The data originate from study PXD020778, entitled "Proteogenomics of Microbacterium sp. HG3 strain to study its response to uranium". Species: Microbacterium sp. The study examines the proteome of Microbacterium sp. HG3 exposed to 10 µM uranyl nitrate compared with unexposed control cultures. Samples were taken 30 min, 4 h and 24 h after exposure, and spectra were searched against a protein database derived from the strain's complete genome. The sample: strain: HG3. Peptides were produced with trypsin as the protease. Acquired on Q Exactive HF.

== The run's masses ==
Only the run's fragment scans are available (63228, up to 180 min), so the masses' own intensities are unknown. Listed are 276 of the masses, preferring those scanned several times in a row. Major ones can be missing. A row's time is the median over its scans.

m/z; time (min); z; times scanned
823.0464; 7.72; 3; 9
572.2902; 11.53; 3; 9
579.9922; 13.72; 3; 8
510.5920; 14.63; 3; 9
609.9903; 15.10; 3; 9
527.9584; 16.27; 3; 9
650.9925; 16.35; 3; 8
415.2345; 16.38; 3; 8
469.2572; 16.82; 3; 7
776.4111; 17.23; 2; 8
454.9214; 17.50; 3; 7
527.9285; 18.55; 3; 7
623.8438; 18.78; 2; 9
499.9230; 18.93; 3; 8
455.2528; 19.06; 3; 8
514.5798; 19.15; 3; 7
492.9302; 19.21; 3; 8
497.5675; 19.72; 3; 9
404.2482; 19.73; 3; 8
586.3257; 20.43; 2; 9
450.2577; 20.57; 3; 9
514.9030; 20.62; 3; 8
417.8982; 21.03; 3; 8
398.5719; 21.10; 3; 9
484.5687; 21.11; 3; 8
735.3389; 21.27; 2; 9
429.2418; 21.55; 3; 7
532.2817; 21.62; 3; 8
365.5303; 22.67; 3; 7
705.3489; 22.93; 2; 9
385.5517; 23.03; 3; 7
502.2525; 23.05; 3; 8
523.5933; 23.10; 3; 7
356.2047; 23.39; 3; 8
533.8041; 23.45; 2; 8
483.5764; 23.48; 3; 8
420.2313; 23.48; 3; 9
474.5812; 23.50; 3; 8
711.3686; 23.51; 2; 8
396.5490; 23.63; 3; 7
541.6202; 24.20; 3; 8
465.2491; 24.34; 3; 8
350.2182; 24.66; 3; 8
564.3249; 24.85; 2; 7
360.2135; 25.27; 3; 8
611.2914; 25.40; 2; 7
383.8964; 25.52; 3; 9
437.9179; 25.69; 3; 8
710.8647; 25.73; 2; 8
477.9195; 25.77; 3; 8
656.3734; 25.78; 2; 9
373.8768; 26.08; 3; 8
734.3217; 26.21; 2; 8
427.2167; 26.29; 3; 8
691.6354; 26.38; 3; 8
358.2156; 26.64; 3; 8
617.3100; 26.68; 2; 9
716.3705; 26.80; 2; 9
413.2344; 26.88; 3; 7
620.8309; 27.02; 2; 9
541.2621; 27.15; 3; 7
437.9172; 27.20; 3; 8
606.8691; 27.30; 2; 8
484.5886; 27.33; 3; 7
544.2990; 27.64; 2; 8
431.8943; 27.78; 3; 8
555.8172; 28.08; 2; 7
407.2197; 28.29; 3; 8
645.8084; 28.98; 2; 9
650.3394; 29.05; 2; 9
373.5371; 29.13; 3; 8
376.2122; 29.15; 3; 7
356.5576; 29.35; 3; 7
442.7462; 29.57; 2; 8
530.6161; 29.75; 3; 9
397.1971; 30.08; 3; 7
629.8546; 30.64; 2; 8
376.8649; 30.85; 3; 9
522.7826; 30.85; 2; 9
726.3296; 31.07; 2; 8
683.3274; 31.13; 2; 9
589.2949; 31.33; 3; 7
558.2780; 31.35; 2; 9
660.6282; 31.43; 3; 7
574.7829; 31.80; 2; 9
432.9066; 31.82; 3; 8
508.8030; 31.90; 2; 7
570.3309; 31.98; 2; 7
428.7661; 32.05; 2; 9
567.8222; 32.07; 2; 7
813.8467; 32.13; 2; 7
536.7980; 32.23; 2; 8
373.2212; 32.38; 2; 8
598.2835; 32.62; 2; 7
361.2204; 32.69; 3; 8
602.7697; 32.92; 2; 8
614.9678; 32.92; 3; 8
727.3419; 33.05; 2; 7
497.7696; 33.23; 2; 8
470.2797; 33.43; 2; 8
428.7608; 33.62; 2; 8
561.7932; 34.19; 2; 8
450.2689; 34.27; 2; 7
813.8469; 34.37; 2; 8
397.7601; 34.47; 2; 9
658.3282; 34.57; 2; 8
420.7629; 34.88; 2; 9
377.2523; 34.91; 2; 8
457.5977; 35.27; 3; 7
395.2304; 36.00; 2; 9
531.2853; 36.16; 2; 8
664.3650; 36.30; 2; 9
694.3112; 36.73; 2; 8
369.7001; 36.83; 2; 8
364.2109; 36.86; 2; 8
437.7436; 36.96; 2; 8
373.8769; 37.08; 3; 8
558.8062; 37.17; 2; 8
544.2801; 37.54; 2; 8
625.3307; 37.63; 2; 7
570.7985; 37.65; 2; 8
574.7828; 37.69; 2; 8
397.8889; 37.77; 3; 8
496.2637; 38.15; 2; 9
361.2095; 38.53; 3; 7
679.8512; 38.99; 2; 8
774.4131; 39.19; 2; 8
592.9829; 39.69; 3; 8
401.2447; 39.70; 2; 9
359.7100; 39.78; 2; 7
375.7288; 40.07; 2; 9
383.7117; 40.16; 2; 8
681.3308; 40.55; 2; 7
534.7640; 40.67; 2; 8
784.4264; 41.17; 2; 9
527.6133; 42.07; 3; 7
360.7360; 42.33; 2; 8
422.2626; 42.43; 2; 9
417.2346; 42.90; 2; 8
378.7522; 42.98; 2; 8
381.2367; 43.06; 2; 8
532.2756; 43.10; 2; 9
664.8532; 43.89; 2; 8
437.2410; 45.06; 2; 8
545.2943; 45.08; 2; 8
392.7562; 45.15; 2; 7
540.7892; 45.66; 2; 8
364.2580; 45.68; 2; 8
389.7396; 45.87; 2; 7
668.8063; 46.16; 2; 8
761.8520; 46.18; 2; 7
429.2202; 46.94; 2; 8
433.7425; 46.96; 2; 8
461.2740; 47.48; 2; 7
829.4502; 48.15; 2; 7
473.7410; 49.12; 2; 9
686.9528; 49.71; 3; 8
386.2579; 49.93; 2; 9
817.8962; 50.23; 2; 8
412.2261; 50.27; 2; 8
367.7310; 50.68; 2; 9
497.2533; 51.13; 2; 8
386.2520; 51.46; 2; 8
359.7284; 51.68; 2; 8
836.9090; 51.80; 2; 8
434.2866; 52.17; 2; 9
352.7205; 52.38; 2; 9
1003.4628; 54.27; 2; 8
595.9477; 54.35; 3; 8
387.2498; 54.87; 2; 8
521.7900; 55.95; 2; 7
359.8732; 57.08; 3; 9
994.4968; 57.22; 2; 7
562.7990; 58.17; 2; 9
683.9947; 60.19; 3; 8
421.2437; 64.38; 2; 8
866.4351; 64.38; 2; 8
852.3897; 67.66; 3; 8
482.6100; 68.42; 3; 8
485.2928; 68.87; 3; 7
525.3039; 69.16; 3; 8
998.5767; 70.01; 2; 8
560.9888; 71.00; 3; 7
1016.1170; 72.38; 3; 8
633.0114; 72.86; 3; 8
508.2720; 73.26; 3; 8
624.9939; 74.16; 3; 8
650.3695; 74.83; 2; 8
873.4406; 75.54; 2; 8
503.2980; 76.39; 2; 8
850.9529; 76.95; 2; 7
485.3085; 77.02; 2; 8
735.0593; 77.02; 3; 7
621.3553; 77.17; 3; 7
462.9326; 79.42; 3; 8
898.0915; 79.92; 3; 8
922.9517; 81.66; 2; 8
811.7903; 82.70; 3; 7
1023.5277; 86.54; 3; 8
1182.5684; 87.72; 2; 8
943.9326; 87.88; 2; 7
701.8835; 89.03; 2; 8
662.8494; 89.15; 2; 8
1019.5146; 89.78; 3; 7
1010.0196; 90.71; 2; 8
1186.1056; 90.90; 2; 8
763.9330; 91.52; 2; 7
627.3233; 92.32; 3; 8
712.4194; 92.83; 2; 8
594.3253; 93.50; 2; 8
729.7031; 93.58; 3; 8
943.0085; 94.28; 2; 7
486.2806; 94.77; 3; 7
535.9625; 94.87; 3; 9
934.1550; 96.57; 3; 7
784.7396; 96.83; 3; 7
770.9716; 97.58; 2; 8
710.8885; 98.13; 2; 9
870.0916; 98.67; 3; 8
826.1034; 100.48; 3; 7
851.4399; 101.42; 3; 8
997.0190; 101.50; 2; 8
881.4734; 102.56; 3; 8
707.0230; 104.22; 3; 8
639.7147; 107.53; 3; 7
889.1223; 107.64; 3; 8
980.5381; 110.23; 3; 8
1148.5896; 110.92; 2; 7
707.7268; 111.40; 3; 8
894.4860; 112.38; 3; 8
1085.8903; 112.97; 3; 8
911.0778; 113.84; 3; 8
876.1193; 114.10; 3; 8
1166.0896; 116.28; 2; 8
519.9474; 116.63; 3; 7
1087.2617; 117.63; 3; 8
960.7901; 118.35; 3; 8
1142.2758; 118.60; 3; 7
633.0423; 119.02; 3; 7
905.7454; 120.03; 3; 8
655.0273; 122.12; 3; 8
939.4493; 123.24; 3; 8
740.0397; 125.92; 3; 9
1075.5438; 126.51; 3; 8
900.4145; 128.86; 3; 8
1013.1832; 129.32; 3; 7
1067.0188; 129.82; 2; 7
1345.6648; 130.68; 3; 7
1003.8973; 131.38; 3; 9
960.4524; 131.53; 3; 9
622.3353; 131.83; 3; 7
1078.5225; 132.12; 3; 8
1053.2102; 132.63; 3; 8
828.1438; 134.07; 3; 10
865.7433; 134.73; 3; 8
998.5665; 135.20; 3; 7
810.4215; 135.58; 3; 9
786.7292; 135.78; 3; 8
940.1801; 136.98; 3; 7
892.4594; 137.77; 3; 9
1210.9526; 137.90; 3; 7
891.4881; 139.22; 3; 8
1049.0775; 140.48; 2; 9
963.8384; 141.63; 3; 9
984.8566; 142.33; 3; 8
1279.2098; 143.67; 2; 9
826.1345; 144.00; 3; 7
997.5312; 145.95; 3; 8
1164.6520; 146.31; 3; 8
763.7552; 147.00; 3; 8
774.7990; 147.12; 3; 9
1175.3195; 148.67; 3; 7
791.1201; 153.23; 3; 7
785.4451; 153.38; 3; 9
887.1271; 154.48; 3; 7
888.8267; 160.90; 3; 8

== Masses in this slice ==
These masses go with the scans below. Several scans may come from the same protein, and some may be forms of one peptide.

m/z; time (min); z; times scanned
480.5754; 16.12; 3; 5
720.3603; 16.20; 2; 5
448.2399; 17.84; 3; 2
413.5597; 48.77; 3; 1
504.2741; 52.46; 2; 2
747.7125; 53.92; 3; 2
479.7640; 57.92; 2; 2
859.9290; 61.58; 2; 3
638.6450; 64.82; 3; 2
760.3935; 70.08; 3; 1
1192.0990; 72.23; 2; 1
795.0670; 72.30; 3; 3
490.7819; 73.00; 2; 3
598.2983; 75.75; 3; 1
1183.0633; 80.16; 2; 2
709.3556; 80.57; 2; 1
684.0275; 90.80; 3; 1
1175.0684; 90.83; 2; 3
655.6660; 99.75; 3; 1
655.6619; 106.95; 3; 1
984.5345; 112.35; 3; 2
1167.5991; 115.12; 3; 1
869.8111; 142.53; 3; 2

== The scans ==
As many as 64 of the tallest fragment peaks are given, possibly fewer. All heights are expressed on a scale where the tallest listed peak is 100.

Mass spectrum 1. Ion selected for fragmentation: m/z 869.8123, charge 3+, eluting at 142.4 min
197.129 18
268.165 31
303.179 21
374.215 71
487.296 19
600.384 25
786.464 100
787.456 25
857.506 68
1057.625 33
Best hit: ALDQVAEEVSAPVAAVSIAWLLAQR, fairly confident
Protein: Aldo/keto reductase (PWF71_09635, A0AAJ5SJL3, Microbacterium maritypicum)
Peaks accounted for: 197.129 is internal-PV, 268.165 is internal-APV, 303.179 is y2, 374.215 is y3, 487.296 is y4, 600.384 is y5, 786.464 is y6, 857.506 is y7, 1057.625 is y9

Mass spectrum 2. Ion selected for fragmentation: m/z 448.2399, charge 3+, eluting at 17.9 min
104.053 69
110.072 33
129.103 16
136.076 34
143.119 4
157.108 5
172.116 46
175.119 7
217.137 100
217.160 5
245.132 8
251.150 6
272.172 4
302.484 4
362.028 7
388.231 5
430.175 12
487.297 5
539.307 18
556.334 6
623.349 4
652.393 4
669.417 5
Best hit: MLYEHLGARPR, confident
Protein: Gamma carbonic anhydrase family protein (NMQ05_12325, A0ACD4B2T0, Microbacterium maritypicum)
Peaks accounted for: 104.053 is immonium M, 110.072 is immonium H, 136.076 is immonium Y, 157.108 is y1-H2O, 175.119 is y1, 217.137 is a2, 245.132 is b2, 251.150 is internal-HL, 272.172 is y2, 430.175 is internal-YEH, 539.307 is y5-NH3, 556.334 is y5, 652.393 is y6-NH3, 669.417 is y6

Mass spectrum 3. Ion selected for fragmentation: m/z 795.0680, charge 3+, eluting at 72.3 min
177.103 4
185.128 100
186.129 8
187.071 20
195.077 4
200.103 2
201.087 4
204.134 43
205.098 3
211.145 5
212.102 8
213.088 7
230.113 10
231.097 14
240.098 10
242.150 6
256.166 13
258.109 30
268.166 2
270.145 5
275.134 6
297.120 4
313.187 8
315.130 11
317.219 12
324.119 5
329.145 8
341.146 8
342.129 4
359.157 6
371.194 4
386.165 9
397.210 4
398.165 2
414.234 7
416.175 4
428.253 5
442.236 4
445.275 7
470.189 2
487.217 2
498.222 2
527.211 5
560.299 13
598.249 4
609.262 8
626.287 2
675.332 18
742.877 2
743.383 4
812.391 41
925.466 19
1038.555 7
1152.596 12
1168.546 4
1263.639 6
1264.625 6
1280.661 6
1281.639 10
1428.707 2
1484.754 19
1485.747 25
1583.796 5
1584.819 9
Best hit: ALAGEQTEVGFQNLIHDDQIGK, confident
Protein: Aspartate kinase (NMQ05_13965, A0ACD4B3Z8, Microbacterium maritypicum)
Peaks accounted for: 177.103 is internal-GF-CO, 185.128 is b2, 186.129 is b2 isotope, 187.071 is internal-GE, 204.134 is y2, 205.098 is internal-GF, 212.102 is internal-QT-H2O, 213.088 is internal-TE-H2O, 230.113 is internal-QT, 231.097 is internal-TE, 240.098 is internal-EQ-H2O, 242.150 is internal-QI, 256.166 is b3, 258.109 is internal-EQ, 297.120 is internal-GEQ-H2O, 313.187 is b4, 315.130 is internal-GEQ, 317.219 is y3, 341.146 is internal-EQT-H2O, 359.157 is internal-EQT, 371.194 is internal-LAGE, 386.165 is internal-AGEQ, 414.234 is a5, 416.175 is internal-GEQT, 428.253 is y4-NH3, 442.236 is b5, 445.275 is y4, 560.299 is y5, 675.332 is y6, 742.877 is y13²⁺, 812.391 is y7, 925.466 is y8, 1038.555 is y9, 1152.596 is y10, 1263.639 is y11-NH3, 1280.661 is y11, 1484.754 is y13, 1485.747 is y13 isotope

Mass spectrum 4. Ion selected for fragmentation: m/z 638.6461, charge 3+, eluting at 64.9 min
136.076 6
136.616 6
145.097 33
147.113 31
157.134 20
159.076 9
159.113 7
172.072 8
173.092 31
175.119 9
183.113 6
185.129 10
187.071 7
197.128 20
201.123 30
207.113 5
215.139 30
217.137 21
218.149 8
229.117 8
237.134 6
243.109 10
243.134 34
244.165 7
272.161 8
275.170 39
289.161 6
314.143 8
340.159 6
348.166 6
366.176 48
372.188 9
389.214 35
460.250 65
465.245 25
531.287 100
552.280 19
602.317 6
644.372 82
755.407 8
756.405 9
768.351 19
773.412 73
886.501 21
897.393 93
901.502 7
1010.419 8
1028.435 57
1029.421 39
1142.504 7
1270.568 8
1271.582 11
Best hit: LDHVSSEEMLELAANGAK, confident
Protein: Aspartate kinase (NMQ05_13965, A0ACD4B3Z8, Microbacterium maritypicum)
Peaks accounted for: 147.113 is y1, 157.134 is internal-LA-CO, 172.072 is internal-NG, 185.129 is internal-LA, 201.123 is a2, 215.139 is internal-LE-CO, 218.149 is y2, 229.117 is b2, 237.134 is internal-HV, 243.109 is internal-ANG, 243.134 is internal-LE, 275.170 is y3, 314.143 is internal-AANG, 348.166 is b3-H2O, 366.176 is b3, 372.188 is y4-NH3, 389.214 is y4, 460.250 is y5, 465.245 is b4, 531.287 is y6, 552.280 is b5, 644.372 is y7, 755.407 is y8-H2O, 768.351 is b7, 773.412 is y8, 886.501 is y9, 897.393 is b8, 1010.419 is b9-H2O, 1028.435 is b9, 1270.568 is b11, 1271.582 is b11 isotope

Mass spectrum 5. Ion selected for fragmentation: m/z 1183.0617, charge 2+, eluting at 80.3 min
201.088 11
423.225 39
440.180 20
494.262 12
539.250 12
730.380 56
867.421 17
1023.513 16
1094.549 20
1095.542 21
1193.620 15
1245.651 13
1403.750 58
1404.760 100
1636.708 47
Best hit: EAEGAVM(+15.99)EEPIVAGVATDFSQAK, fairly confident
Protein: Aspartate kinase (NMQ05_13965, A0ACD4B3Z8, Microbacterium maritypicum)
Peaks accounted for: 201.088 is b2, 440.180 is b5-H2O, 539.250 is b6-H2O, 867.421 is y8, 1023.513 is y10, 1094.549 is y11, 1193.620 is y12, 1403.750 is y14

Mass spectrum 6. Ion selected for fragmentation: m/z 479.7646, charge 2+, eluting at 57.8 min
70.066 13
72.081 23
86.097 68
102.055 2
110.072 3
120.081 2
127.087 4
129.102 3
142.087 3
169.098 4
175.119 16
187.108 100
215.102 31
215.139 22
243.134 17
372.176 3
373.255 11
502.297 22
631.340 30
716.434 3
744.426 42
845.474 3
Best hit: DVLEEVVR, confident
Peaks accounted for: 72.081 is immonium V, 86.097 is immonium L/I, 102.055 is immonium E, 175.119 is y1, 187.108 is a2, 215.102 is b2, 215.139 is internal-LE-CO, 243.134 is internal-LE, 372.176 is internal-LEE, 373.255 is y3, 502.297 is y4, 631.340 is y5, 744.426 is y6

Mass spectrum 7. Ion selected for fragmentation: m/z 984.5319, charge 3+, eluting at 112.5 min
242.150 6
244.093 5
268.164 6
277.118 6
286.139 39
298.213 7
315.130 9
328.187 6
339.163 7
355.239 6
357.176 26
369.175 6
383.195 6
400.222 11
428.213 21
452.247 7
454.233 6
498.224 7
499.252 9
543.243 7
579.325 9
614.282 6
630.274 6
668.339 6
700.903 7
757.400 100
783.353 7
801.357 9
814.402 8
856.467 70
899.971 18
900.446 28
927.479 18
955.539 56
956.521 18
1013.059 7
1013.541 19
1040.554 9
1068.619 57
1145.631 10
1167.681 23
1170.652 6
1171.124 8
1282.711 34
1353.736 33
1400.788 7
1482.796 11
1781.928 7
Best hit: IALGDAADSLLLPDADVRPQVLELSGFR, fairly confident
Peaks accounted for: 298.213 is b3, 355.239 is b4, 452.247 is b5-H2O, 579.325 is y5, 700.903 is y12²⁺, 814.402 is b9, 899.971 is y16²⁺, 927.479 is b10, 956.521 is y17²⁺, 1013.059 is y18²⁺, 1040.554 is b11, 1145.631 is y10, 1170.652 is y21²⁺, 1400.788 is y12, 1781.928 is y16-NH3

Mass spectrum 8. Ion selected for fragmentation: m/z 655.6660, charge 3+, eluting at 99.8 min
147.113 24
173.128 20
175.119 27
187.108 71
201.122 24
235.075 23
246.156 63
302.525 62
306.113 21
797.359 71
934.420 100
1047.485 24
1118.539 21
Best hit: ISM(+15.99)ALLAMAIHSMGFEAR, tentative; or ISMALLAM(+15.99)AIHSMGFEAR, doubtful
Localization is not certain.
Protein: Aspartate kinase (NMQ05_13965, A0ACD4B3Z8, Microbacterium maritypicum)
Peaks accounted for (best match): 173.128 is a2, 175.119 is y1, 201.122 is b2, 235.075 is internal-SM(+15.99), 246.156 is y2, 306.113 is internal-SM(+15.99)A, 797.359 is y7, 934.420 is y8, 1118.539 is y10

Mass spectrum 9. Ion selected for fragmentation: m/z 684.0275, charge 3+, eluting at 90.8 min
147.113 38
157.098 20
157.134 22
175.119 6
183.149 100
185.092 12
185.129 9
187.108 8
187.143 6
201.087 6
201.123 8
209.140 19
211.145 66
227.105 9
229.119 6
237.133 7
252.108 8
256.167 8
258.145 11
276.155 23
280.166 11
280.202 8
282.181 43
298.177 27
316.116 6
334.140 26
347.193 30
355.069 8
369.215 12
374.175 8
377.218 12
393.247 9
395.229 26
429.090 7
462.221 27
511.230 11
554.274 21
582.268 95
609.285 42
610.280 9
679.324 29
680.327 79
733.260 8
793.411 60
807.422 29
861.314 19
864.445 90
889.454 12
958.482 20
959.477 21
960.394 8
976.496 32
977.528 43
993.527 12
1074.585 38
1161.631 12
Best hit: PEFHAPPISPLAIAFDAEK, confident
Peaks accounted for: 147.113 is y1, 157.098 is internal-SP-CO, 157.134 is internal-LA-CO, 183.149 is internal-PI-CO, 185.092 is internal-SP, 185.129 is internal-LA, 201.087 is internal-AE, 201.123 is internal-IS, 211.145 is internal-PI, 227.105 is b2, 256.167 is internal-AIA, 258.145 is y2-H2O, 276.155 is y2, 280.166 is internal-PIS-H2O, 282.181 is internal-PLA, 298.177 is internal-PIS, 316.116 is internal-DAE, 334.140 is internal-AFD, 347.193 is y3, 369.215 is internal-SPLA, 374.175 is b3, 395.229 is internal-PPIS, 462.221 is y4, 511.230 is b4, 554.274 is a5, 582.268 is b5, 609.285 is y5, 679.324 is b6, 680.327 is y6, 793.411 is y7, 864.445 is y8, 889.454 is b8, 958.482 is b9-H2O, 976.496 is b9, 977.528 is y9, 1074.585 is y10, 1161.631 is y11

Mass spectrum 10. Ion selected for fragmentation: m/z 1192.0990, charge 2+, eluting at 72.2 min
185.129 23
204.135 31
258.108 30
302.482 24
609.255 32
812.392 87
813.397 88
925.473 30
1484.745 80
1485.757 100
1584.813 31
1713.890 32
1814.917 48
Same neutral mass as scan 3, in a different charge state and at about the same time. Shared peaks include that scan's b2, y2, y7, y8 and y13.
Best hit: ALAGEQTEVGFQNLIHDDQIGK, tentative
Protein: Aspartate kinase (NMQ05_13965, A0ACD4B3Z8, Microbacterium maritypicum), if the peptide is right
Peaks accounted for: 185.129 is b2, 204.135 is y2, 258.108 is internal-AGE, 812.392 is y7, 813.397 is y7 isotope, 925.473 is y8, 1484.745 is y13, 1485.757 is y13 isotope

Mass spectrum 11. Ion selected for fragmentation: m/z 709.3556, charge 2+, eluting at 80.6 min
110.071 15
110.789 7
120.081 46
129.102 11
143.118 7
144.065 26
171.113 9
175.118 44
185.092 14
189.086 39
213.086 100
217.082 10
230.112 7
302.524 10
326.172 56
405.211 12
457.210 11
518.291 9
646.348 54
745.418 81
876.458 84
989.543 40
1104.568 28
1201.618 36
Best hit: DTPDLMVQLTER, confident
Protein: Gamma carbonic anhydrase family protein (NMQ05_12325, A0ACD4B2T0, Microbacterium maritypicum)
Peaks accounted for: 175.118 is y1, 185.092 is internal-PD-CO, 189.086 is a2, 213.086 is internal-PD, 217.082 is b2, 326.172 is internal-PDL, 405.211 is y3, 457.210 is internal-PDLM, 518.291 is y4, 646.348 is y5, 745.418 is y6, 876.458 is y7, 989.543 is y8, 1104.568 is y9, 1201.618 is y10

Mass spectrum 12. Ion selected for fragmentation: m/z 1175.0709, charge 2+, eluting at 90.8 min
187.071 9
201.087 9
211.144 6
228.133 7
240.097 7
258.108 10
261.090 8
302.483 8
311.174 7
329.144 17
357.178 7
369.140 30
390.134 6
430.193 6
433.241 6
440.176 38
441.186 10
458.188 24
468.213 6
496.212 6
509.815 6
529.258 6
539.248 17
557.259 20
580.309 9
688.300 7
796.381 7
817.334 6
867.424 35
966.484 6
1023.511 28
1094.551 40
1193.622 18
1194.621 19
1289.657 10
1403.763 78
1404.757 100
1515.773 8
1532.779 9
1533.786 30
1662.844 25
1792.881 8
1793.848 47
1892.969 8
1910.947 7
Against scan 5, this peptide measures about 15.98 Da lighter. Recurring here: that scan's b2, y8, y10, y11, y12 and y14.
Best hit: EAEGAVMEEPIVAGVATDFSQAK, confident
Protein: Aspartate kinase (NMQ05_13965, A0ACD4B3Z8, Microbacterium maritypicum)
Peaks accounted for: 187.071 is internal-EG, 201.087 is b2, 211.144 is internal-PI, 228.133 is internal-GAV, 240.097 is internal-AEG-H2O, 258.108 is internal-AEG, 261.090 is internal-ME, 329.144 is internal-AEGA, 357.178 is internal-EGAV, 369.140 is b4-H2O, 390.134 is internal-MEE, 430.193 is a5, 433.241 is y4, 440.176 is b5-H2O, 458.188 is b5, 539.248 is b6-H2O, 557.259 is b6, 580.309 is y5, 688.300 is b7, 796.381 is y7, 817.334 is b8, 867.424 is y8, 966.484 is y9, 1023.511 is y10, 1094.551 is y11, 1193.622 is y12, 1194.621 is y12 isotope, 1289.657 is y13-NH3, 1403.763 is y14, 1404.757 is y14 isotope, 1515.773 is y15-NH3, 1532.779 is y15, 1792.881 is y17

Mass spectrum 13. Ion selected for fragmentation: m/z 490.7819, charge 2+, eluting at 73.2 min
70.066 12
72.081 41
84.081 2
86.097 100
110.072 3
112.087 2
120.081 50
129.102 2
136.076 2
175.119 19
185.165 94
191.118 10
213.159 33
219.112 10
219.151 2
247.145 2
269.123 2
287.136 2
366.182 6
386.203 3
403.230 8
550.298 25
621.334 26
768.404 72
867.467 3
Best hit: LVFAFVER, confident
Peaks accounted for: 72.081 is immonium V, 86.097 is immonium L/I, 112.087 is immonium R-NH3, 120.081 is immonium F, 175.119 is y1, 185.165 is a2, 191.118 is internal-FA-CO, 213.159 is b2, 219.112 is internal-FA, 219.151 is internal-VF-CO, 247.145 is internal-VF, 287.136 is y2-NH3, 366.182 is internal-FAF, 386.203 is y3-NH3, 403.230 is y3, 550.298 is y4, 621.334 is y5, 768.404 is y6, 867.467 is y7

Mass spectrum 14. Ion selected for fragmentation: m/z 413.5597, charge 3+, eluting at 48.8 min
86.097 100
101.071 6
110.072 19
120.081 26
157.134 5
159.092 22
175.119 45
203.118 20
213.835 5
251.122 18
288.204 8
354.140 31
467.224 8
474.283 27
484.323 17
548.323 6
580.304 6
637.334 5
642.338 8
Best hit: SEHIIGQWLR, confident
Protein: Aldo/keto reductase (PWF71_09635, A0AAJ5SJL3, Microbacterium maritypicum)
Peaks accounted for: 86.097 is immonium L/I, 101.071 is immonium Q, 110.072 is immonium H, 159.092 is immonium W, 175.119 is y1, 288.204 is y2, 354.140 is b3, 467.224 is b4, 474.283 is y3, 580.304 is b5, 637.334 is b6, 642.338 is y5-NH3

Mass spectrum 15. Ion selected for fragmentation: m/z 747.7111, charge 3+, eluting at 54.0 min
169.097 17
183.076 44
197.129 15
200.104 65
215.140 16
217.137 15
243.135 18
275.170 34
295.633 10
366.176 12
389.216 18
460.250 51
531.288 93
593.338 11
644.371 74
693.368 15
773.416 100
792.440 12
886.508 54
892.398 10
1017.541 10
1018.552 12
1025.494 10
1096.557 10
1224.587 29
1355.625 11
Relative to scan 4, the neutral mass is about 327.19 Da heavier. Recurring here: scan 4's y3, y4, y5, y6, y7, y8 and y9. Moved by the same mass: scan 4's b3 to 693.368 (b6 here), b4 to 792.440 (b7 here), b8 to 1224.587 (b11 here), b9 to 1355.625 (b12 here).
Best hit: AQKLDHVSSEEMLELAANGAK, confident
Protein: Aspartate kinase (NMQ05_13965, A0ACD4B3Z8, Microbacterium maritypicum)
Peaks accounted for: 183.076 is b2-NH3, 200.104 is b2, 215.140 is internal-LE-CO, 243.135 is internal-LE, 275.170 is y3, 366.176 is internal-LDH, 389.216 is y4, 460.250 is y5, 531.288 is y6, 644.371 is y7, 693.368 is b6, 773.416 is y8, 792.440 is b7, 886.508 is y9, 892.398 is y17-NH3²⁺, 1017.541 is y10, 1018.552 is y10 isotope, 1224.587 is b11, 1355.625 is b12

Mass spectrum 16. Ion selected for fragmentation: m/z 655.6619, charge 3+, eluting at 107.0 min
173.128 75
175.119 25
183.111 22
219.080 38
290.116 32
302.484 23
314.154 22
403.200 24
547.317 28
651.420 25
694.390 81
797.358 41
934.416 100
Best hit: ISMALLAM(+15.99)AIHSMGFEAR, tentative
Protein: Aspartate kinase (NMQ05_13965, A0ACD4B3Z8, Microbacterium maritypicum), if the peptide is right
Peaks accounted for: 173.128 is a2, 175.119 is y1, 183.111 is b2-H2O, 219.080 is internal-SM, 290.116 is internal-SMA, 314.154 is b3-H2O, 403.200 is b4, 797.358 is y7, 934.416 is y8

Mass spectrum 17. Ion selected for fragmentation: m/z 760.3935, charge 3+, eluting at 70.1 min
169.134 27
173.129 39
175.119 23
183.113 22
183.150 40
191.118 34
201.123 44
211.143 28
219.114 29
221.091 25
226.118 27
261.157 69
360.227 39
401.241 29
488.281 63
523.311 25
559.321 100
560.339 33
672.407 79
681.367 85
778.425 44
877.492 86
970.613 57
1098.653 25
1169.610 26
Best hit: not identified

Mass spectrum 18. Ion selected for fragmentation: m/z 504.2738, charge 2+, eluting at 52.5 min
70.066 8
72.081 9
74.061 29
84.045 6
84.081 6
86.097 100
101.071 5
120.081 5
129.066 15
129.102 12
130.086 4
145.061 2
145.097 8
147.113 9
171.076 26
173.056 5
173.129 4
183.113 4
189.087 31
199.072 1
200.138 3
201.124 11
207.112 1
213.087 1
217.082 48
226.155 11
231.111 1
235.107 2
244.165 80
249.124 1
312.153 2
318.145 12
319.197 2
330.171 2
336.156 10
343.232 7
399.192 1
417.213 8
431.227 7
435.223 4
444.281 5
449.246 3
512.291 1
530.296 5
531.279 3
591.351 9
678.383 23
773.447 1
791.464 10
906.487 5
Best hit: TDISFTVPK, confident
Protein: Aspartate kinase (NMQ05_13965, A0ACD4B3Z8, Microbacterium maritypicum)
Peaks accounted for: 70.066 is immonium P, 72.081 is immonium V, 74.061 is a1, 84.081 is immonium K-NH3, 86.097 is immonium L/I, 120.081 is immonium F, 129.102 is y1-H2O, 130.086 is y1-NH3, 147.113 is y1, 173.129 is internal-IS-CO, 183.113 is internal-IS-H2O, 189.087 is a2, 199.072 is b2-H2O, 201.124 is internal-IS, 207.112 is internal-SF-CO, 217.082 is b2, 226.155 is y2-H2O, 231.111 is internal-FT-H2O, 235.107 is internal-SF, 244.165 is y2, 249.124 is internal-FT, 312.153 is b3-H2O, 318.145 is internal-SFT-H2O, 336.156 is internal-SFT, 343.232 is y3, 399.192 is b4-H2O, 435.223 is internal-SFTV, 444.281 is y4, 591.351 is y5, 678.383 is y6, 773.447 is y7-H2O, 791.464 is y7, 906.487 is y8

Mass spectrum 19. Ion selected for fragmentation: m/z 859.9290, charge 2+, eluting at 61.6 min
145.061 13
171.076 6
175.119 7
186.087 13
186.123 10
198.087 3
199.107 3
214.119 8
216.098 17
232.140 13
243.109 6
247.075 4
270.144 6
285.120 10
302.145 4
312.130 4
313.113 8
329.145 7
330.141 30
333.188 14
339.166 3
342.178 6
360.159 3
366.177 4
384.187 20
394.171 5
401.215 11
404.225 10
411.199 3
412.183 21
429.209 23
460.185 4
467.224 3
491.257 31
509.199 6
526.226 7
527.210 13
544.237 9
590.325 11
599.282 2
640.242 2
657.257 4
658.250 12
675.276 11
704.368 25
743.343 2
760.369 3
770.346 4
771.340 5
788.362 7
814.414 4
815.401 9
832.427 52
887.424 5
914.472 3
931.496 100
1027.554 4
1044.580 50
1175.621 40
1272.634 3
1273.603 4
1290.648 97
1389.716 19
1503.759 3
Best hit: SGANVDMIVQNVSATGR, confident
Protein: Aspartate kinase (NMQ05_13965, A0ACD4B3Z8, Microbacterium maritypicum)
Peaks accounted for: 145.061 is b2, 175.119 is y1, 186.087 is internal-AN, 186.123 is internal-NV-CO, 198.087 is b3-H2O, 214.119 is internal-NV, 216.098 is b3, 232.140 is y2, 243.109 is internal-QN, 247.075 is internal-DM, 302.145 is a4, 312.130 is b4-H2O, 313.113 is b4-NH3, 329.145 is internal-NVD, 330.141 is b4, 333.188 is y3, 342.178 is internal-VQN, 360.159 is internal-DMI, 401.215 is a5, 404.225 is y4, 411.199 is b5-H2O, 412.183 is b5-NH3, 429.209 is b5, 460.185 is internal-NVDM, 491.257 is y5, 526.226 is b6-H2O, 527.210 is b6-NH3, 544.237 is b6, 590.325 is y6, 658.250 is b7-NH3, 675.276 is b7, 704.368 is y7, 760.369 is a8, 770.346 is b8-H2O, 771.340 is b8-NH3, 788.362 is b8, 814.414 is y8-H2O, 815.401 is y8-NH3, 832.427 is y8, 887.424 is b9, 914.472 is y9-NH3, 931.496 is y9, 1027.554 is y10-NH3, 1044.580 is y10, 1175.621 is y11, 1272.634 is y12-H2O, 1290.648 is y12, 1389.716 is y13, 1503.759 is y14

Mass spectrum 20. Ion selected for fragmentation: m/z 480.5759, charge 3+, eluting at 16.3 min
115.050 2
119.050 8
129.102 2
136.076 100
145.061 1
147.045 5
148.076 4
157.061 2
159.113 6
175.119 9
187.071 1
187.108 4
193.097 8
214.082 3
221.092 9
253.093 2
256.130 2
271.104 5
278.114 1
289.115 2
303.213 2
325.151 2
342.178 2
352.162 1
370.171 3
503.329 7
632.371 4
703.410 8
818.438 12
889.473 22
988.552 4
Best hit: YGGSSVADAESIKR, confident
Protein: Aspartate kinase (NMQ05_13965, A0ACD4B3Z8, Microbacterium maritypicum)
Peaks accounted for: 115.050 is internal-GG, 136.076 is immonium Y, 145.061 is internal-GS, 159.113 is internal-SV-CO, 175.119 is y1, 187.071 is internal-AD, 187.108 is internal-SV, 193.097 is a2, 221.092 is b2, 278.114 is b3, 289.115 is internal-GGSS, 303.213 is y2, 503.329 is y4, 632.371 is y5, 703.410 is y6, 818.438 is y7, 889.473 is y8

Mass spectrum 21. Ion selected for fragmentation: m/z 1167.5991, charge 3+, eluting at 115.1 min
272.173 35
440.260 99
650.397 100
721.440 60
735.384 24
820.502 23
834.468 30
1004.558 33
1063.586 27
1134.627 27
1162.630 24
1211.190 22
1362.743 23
Best hit: RAGHDVVVAVSAMGDTTDELLDLANEVAPIPAPR at M+1, fairly confident
Protein: Aspartate kinase (NMQ05_13965, A0ACD4B3Z8, Microbacterium maritypicum)
Peaks accounted for: 272.173 is y2, 440.260 is y4, 650.397 is y6, 721.440 is y7, 735.384 is b7, 820.502 is y8, 834.468 is b8, 1004.558 is b10, 1063.586 is y10, 1134.627 is y11, 1162.630 is b12, 1362.743 is y13

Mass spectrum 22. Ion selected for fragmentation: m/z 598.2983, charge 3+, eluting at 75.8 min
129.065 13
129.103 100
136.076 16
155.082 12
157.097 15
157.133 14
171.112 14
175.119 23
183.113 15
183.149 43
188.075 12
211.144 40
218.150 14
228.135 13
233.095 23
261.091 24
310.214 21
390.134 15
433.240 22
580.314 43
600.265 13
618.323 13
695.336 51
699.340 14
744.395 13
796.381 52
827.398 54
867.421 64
Compared with scan 12, this peptide measures about 556.25 Da lighter. Shared peaks include scan 12's y4, y5, y7 and y8.
Best hit: MEEPIVAGVATDFSQAK, confident
Protein: Aspartate kinase (NMQ05_13965, A0ACD4B3Z8, Microbacterium maritypicum)
Peaks accounted for: 129.065 is internal-AG, 129.103 is y1-H2O, 157.097 is internal-GV, 171.112 is internal-VA, 183.149 is internal-PI-CO, 211.144 is internal-PI, 218.150 is y2, 228.135 is internal-VAG, 233.095 is a2, 261.091 is b2, 310.214 is internal-PIV, 390.134 is b3, 433.240 is y4, 580.314 is y5, 600.265 is b5, 695.336 is y6, 699.340 is b6, 796.381 is y7, 827.398 is b8, 867.421 is y8

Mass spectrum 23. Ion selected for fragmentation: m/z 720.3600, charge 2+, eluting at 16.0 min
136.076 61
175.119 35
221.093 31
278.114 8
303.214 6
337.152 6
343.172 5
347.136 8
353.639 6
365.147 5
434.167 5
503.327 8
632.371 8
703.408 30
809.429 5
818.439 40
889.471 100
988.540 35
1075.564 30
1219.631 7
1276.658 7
Same neutral mass as scan 20, in a different charge state and at about the same time. Shared peaks include scan 20's b3, y1, y2, y4, y5, y6, y7 and y8.
Best hit: YGGSSVADAESIKR, confident
Protein: Aspartate kinase (NMQ05_13965, A0ACD4B3Z8, Microbacterium maritypicum)
Peaks accounted for: 136.076 is immonium Y, 175.119 is y1, 221.093 is b2, 278.114 is b3, 303.214 is y2, 337.152 is a4, 347.136 is b4-H2O, 365.147 is b4, 434.167 is b5-H2O, 503.327 is y4, 632.371 is y5, 703.408 is y6, 818.439 is y7, 889.471 is y8, 988.540 is y9, 1075.564 is y10, 1219.631 is y12, 1276.658 is y13

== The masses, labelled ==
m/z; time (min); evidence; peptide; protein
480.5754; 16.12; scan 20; YGGSSVADAESIKR; Aspartate kinase (A0ACD4B3Z8)
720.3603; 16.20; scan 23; YGGSSVADAESIKR; Aspartate kinase (A0ACD4B3Z8)
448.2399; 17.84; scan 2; MLYEHLGARPR; Gamma carbonic anhydrase family protein (A0ACD4B2T0)
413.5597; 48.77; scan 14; SEHIIGQWLR; Aldo/keto reductase (A0AAJ5SJL3)
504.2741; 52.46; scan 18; TDISFTVPK; Aspartate kinase (A0ACD4B3Z8)
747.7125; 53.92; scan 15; AQKLDHVSSEEMLELAANGAK; Aspartate kinase (A0ACD4B3Z8)
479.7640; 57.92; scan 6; DVLEEVVR; -
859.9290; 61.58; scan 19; SGANVDMIVQNVSATGR; Aspartate kinase (A0ACD4B3Z8)
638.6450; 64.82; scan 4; LDHVSSEEMLELAANGAK; Aspartate kinase (A0ACD4B3Z8)
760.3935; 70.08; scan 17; unlabelled; -
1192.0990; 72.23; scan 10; ALAGEQTEVGFQNLIHDDQIGK (uncertain); Aspartate kinase (A0ACD4B3Z8), if the peptide is right
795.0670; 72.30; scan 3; ALAGEQTEVGFQNLIHDDQIGK; Aspartate kinase (A0ACD4B3Z8)
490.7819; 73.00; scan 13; LVFAFVER; -
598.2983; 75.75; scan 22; MEEPIVAGVATDFSQAK; Aspartate kinase (A0ACD4B3Z8)
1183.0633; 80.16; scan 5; EAEGAVM(+15.99)EEPIVAGVATDFSQAK; Aspartate kinase (A0ACD4B3Z8)
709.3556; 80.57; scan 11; DTPDLMVQLTER; Gamma carbonic anhydrase family protein (A0ACD4B2T0)
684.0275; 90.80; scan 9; PEFHAPPISPLAIAFDAEK; -
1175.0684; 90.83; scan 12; EAEGAVMEEPIVAGVATDFSQAK; Aspartate kinase (A0ACD4B3Z8)
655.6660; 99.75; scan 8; ISM(+15.99)ALLAMAIHSMGFEAR (site uncertain); Aspartate kinase (A0ACD4B3Z8)
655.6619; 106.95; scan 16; ISMALLAM(+15.99)AIHSMGFEAR (uncertain); Aspartate kinase (A0ACD4B3Z8), if the peptide is right
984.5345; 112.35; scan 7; IALGDAADSLLLPDADVRPQVLELSGFR; -
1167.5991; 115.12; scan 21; RAGHDVVVAVSAMGDTTDELLDLANEVAPIPAPR at M+1; Aspartate kinase (A0ACD4B3Z8)
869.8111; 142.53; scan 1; ALDQVAEEVSAPVAAVSIAWLLAQR; Aldo/keto reductase (A0AAJ5SJL3)

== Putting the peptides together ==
- Scans 1 and 14: 2 peptides of Aldo/keto reductase (PWF71_09635, A0AAJ5SJL3, Microbacterium maritypicum). These scans cover residues 94-103 and 279-303 of its 342 residues.
- Scans 2 and 11: 2 peptides of Gamma carbonic anhydrase family protein (NMQ05_12325, A0ACD4B2T0, Microbacterium maritypicum). These scans cover residues 1-11 and 173-184 of its 208 residues.
- Scans 3, 4, 5, 8, 12, 15, 18, 19, 20, 21, 22 and 23: 10 peptides of Aspartate kinase (NMQ05_13965, A0ACD4B3Z8, Microbacterium maritypicum). These scans cover residues 8-21, 31-64, 76-93, 190-210, 251-273, 296-321 and 330-351 of its 426 residues. Scans 10 and 16 may belong here too.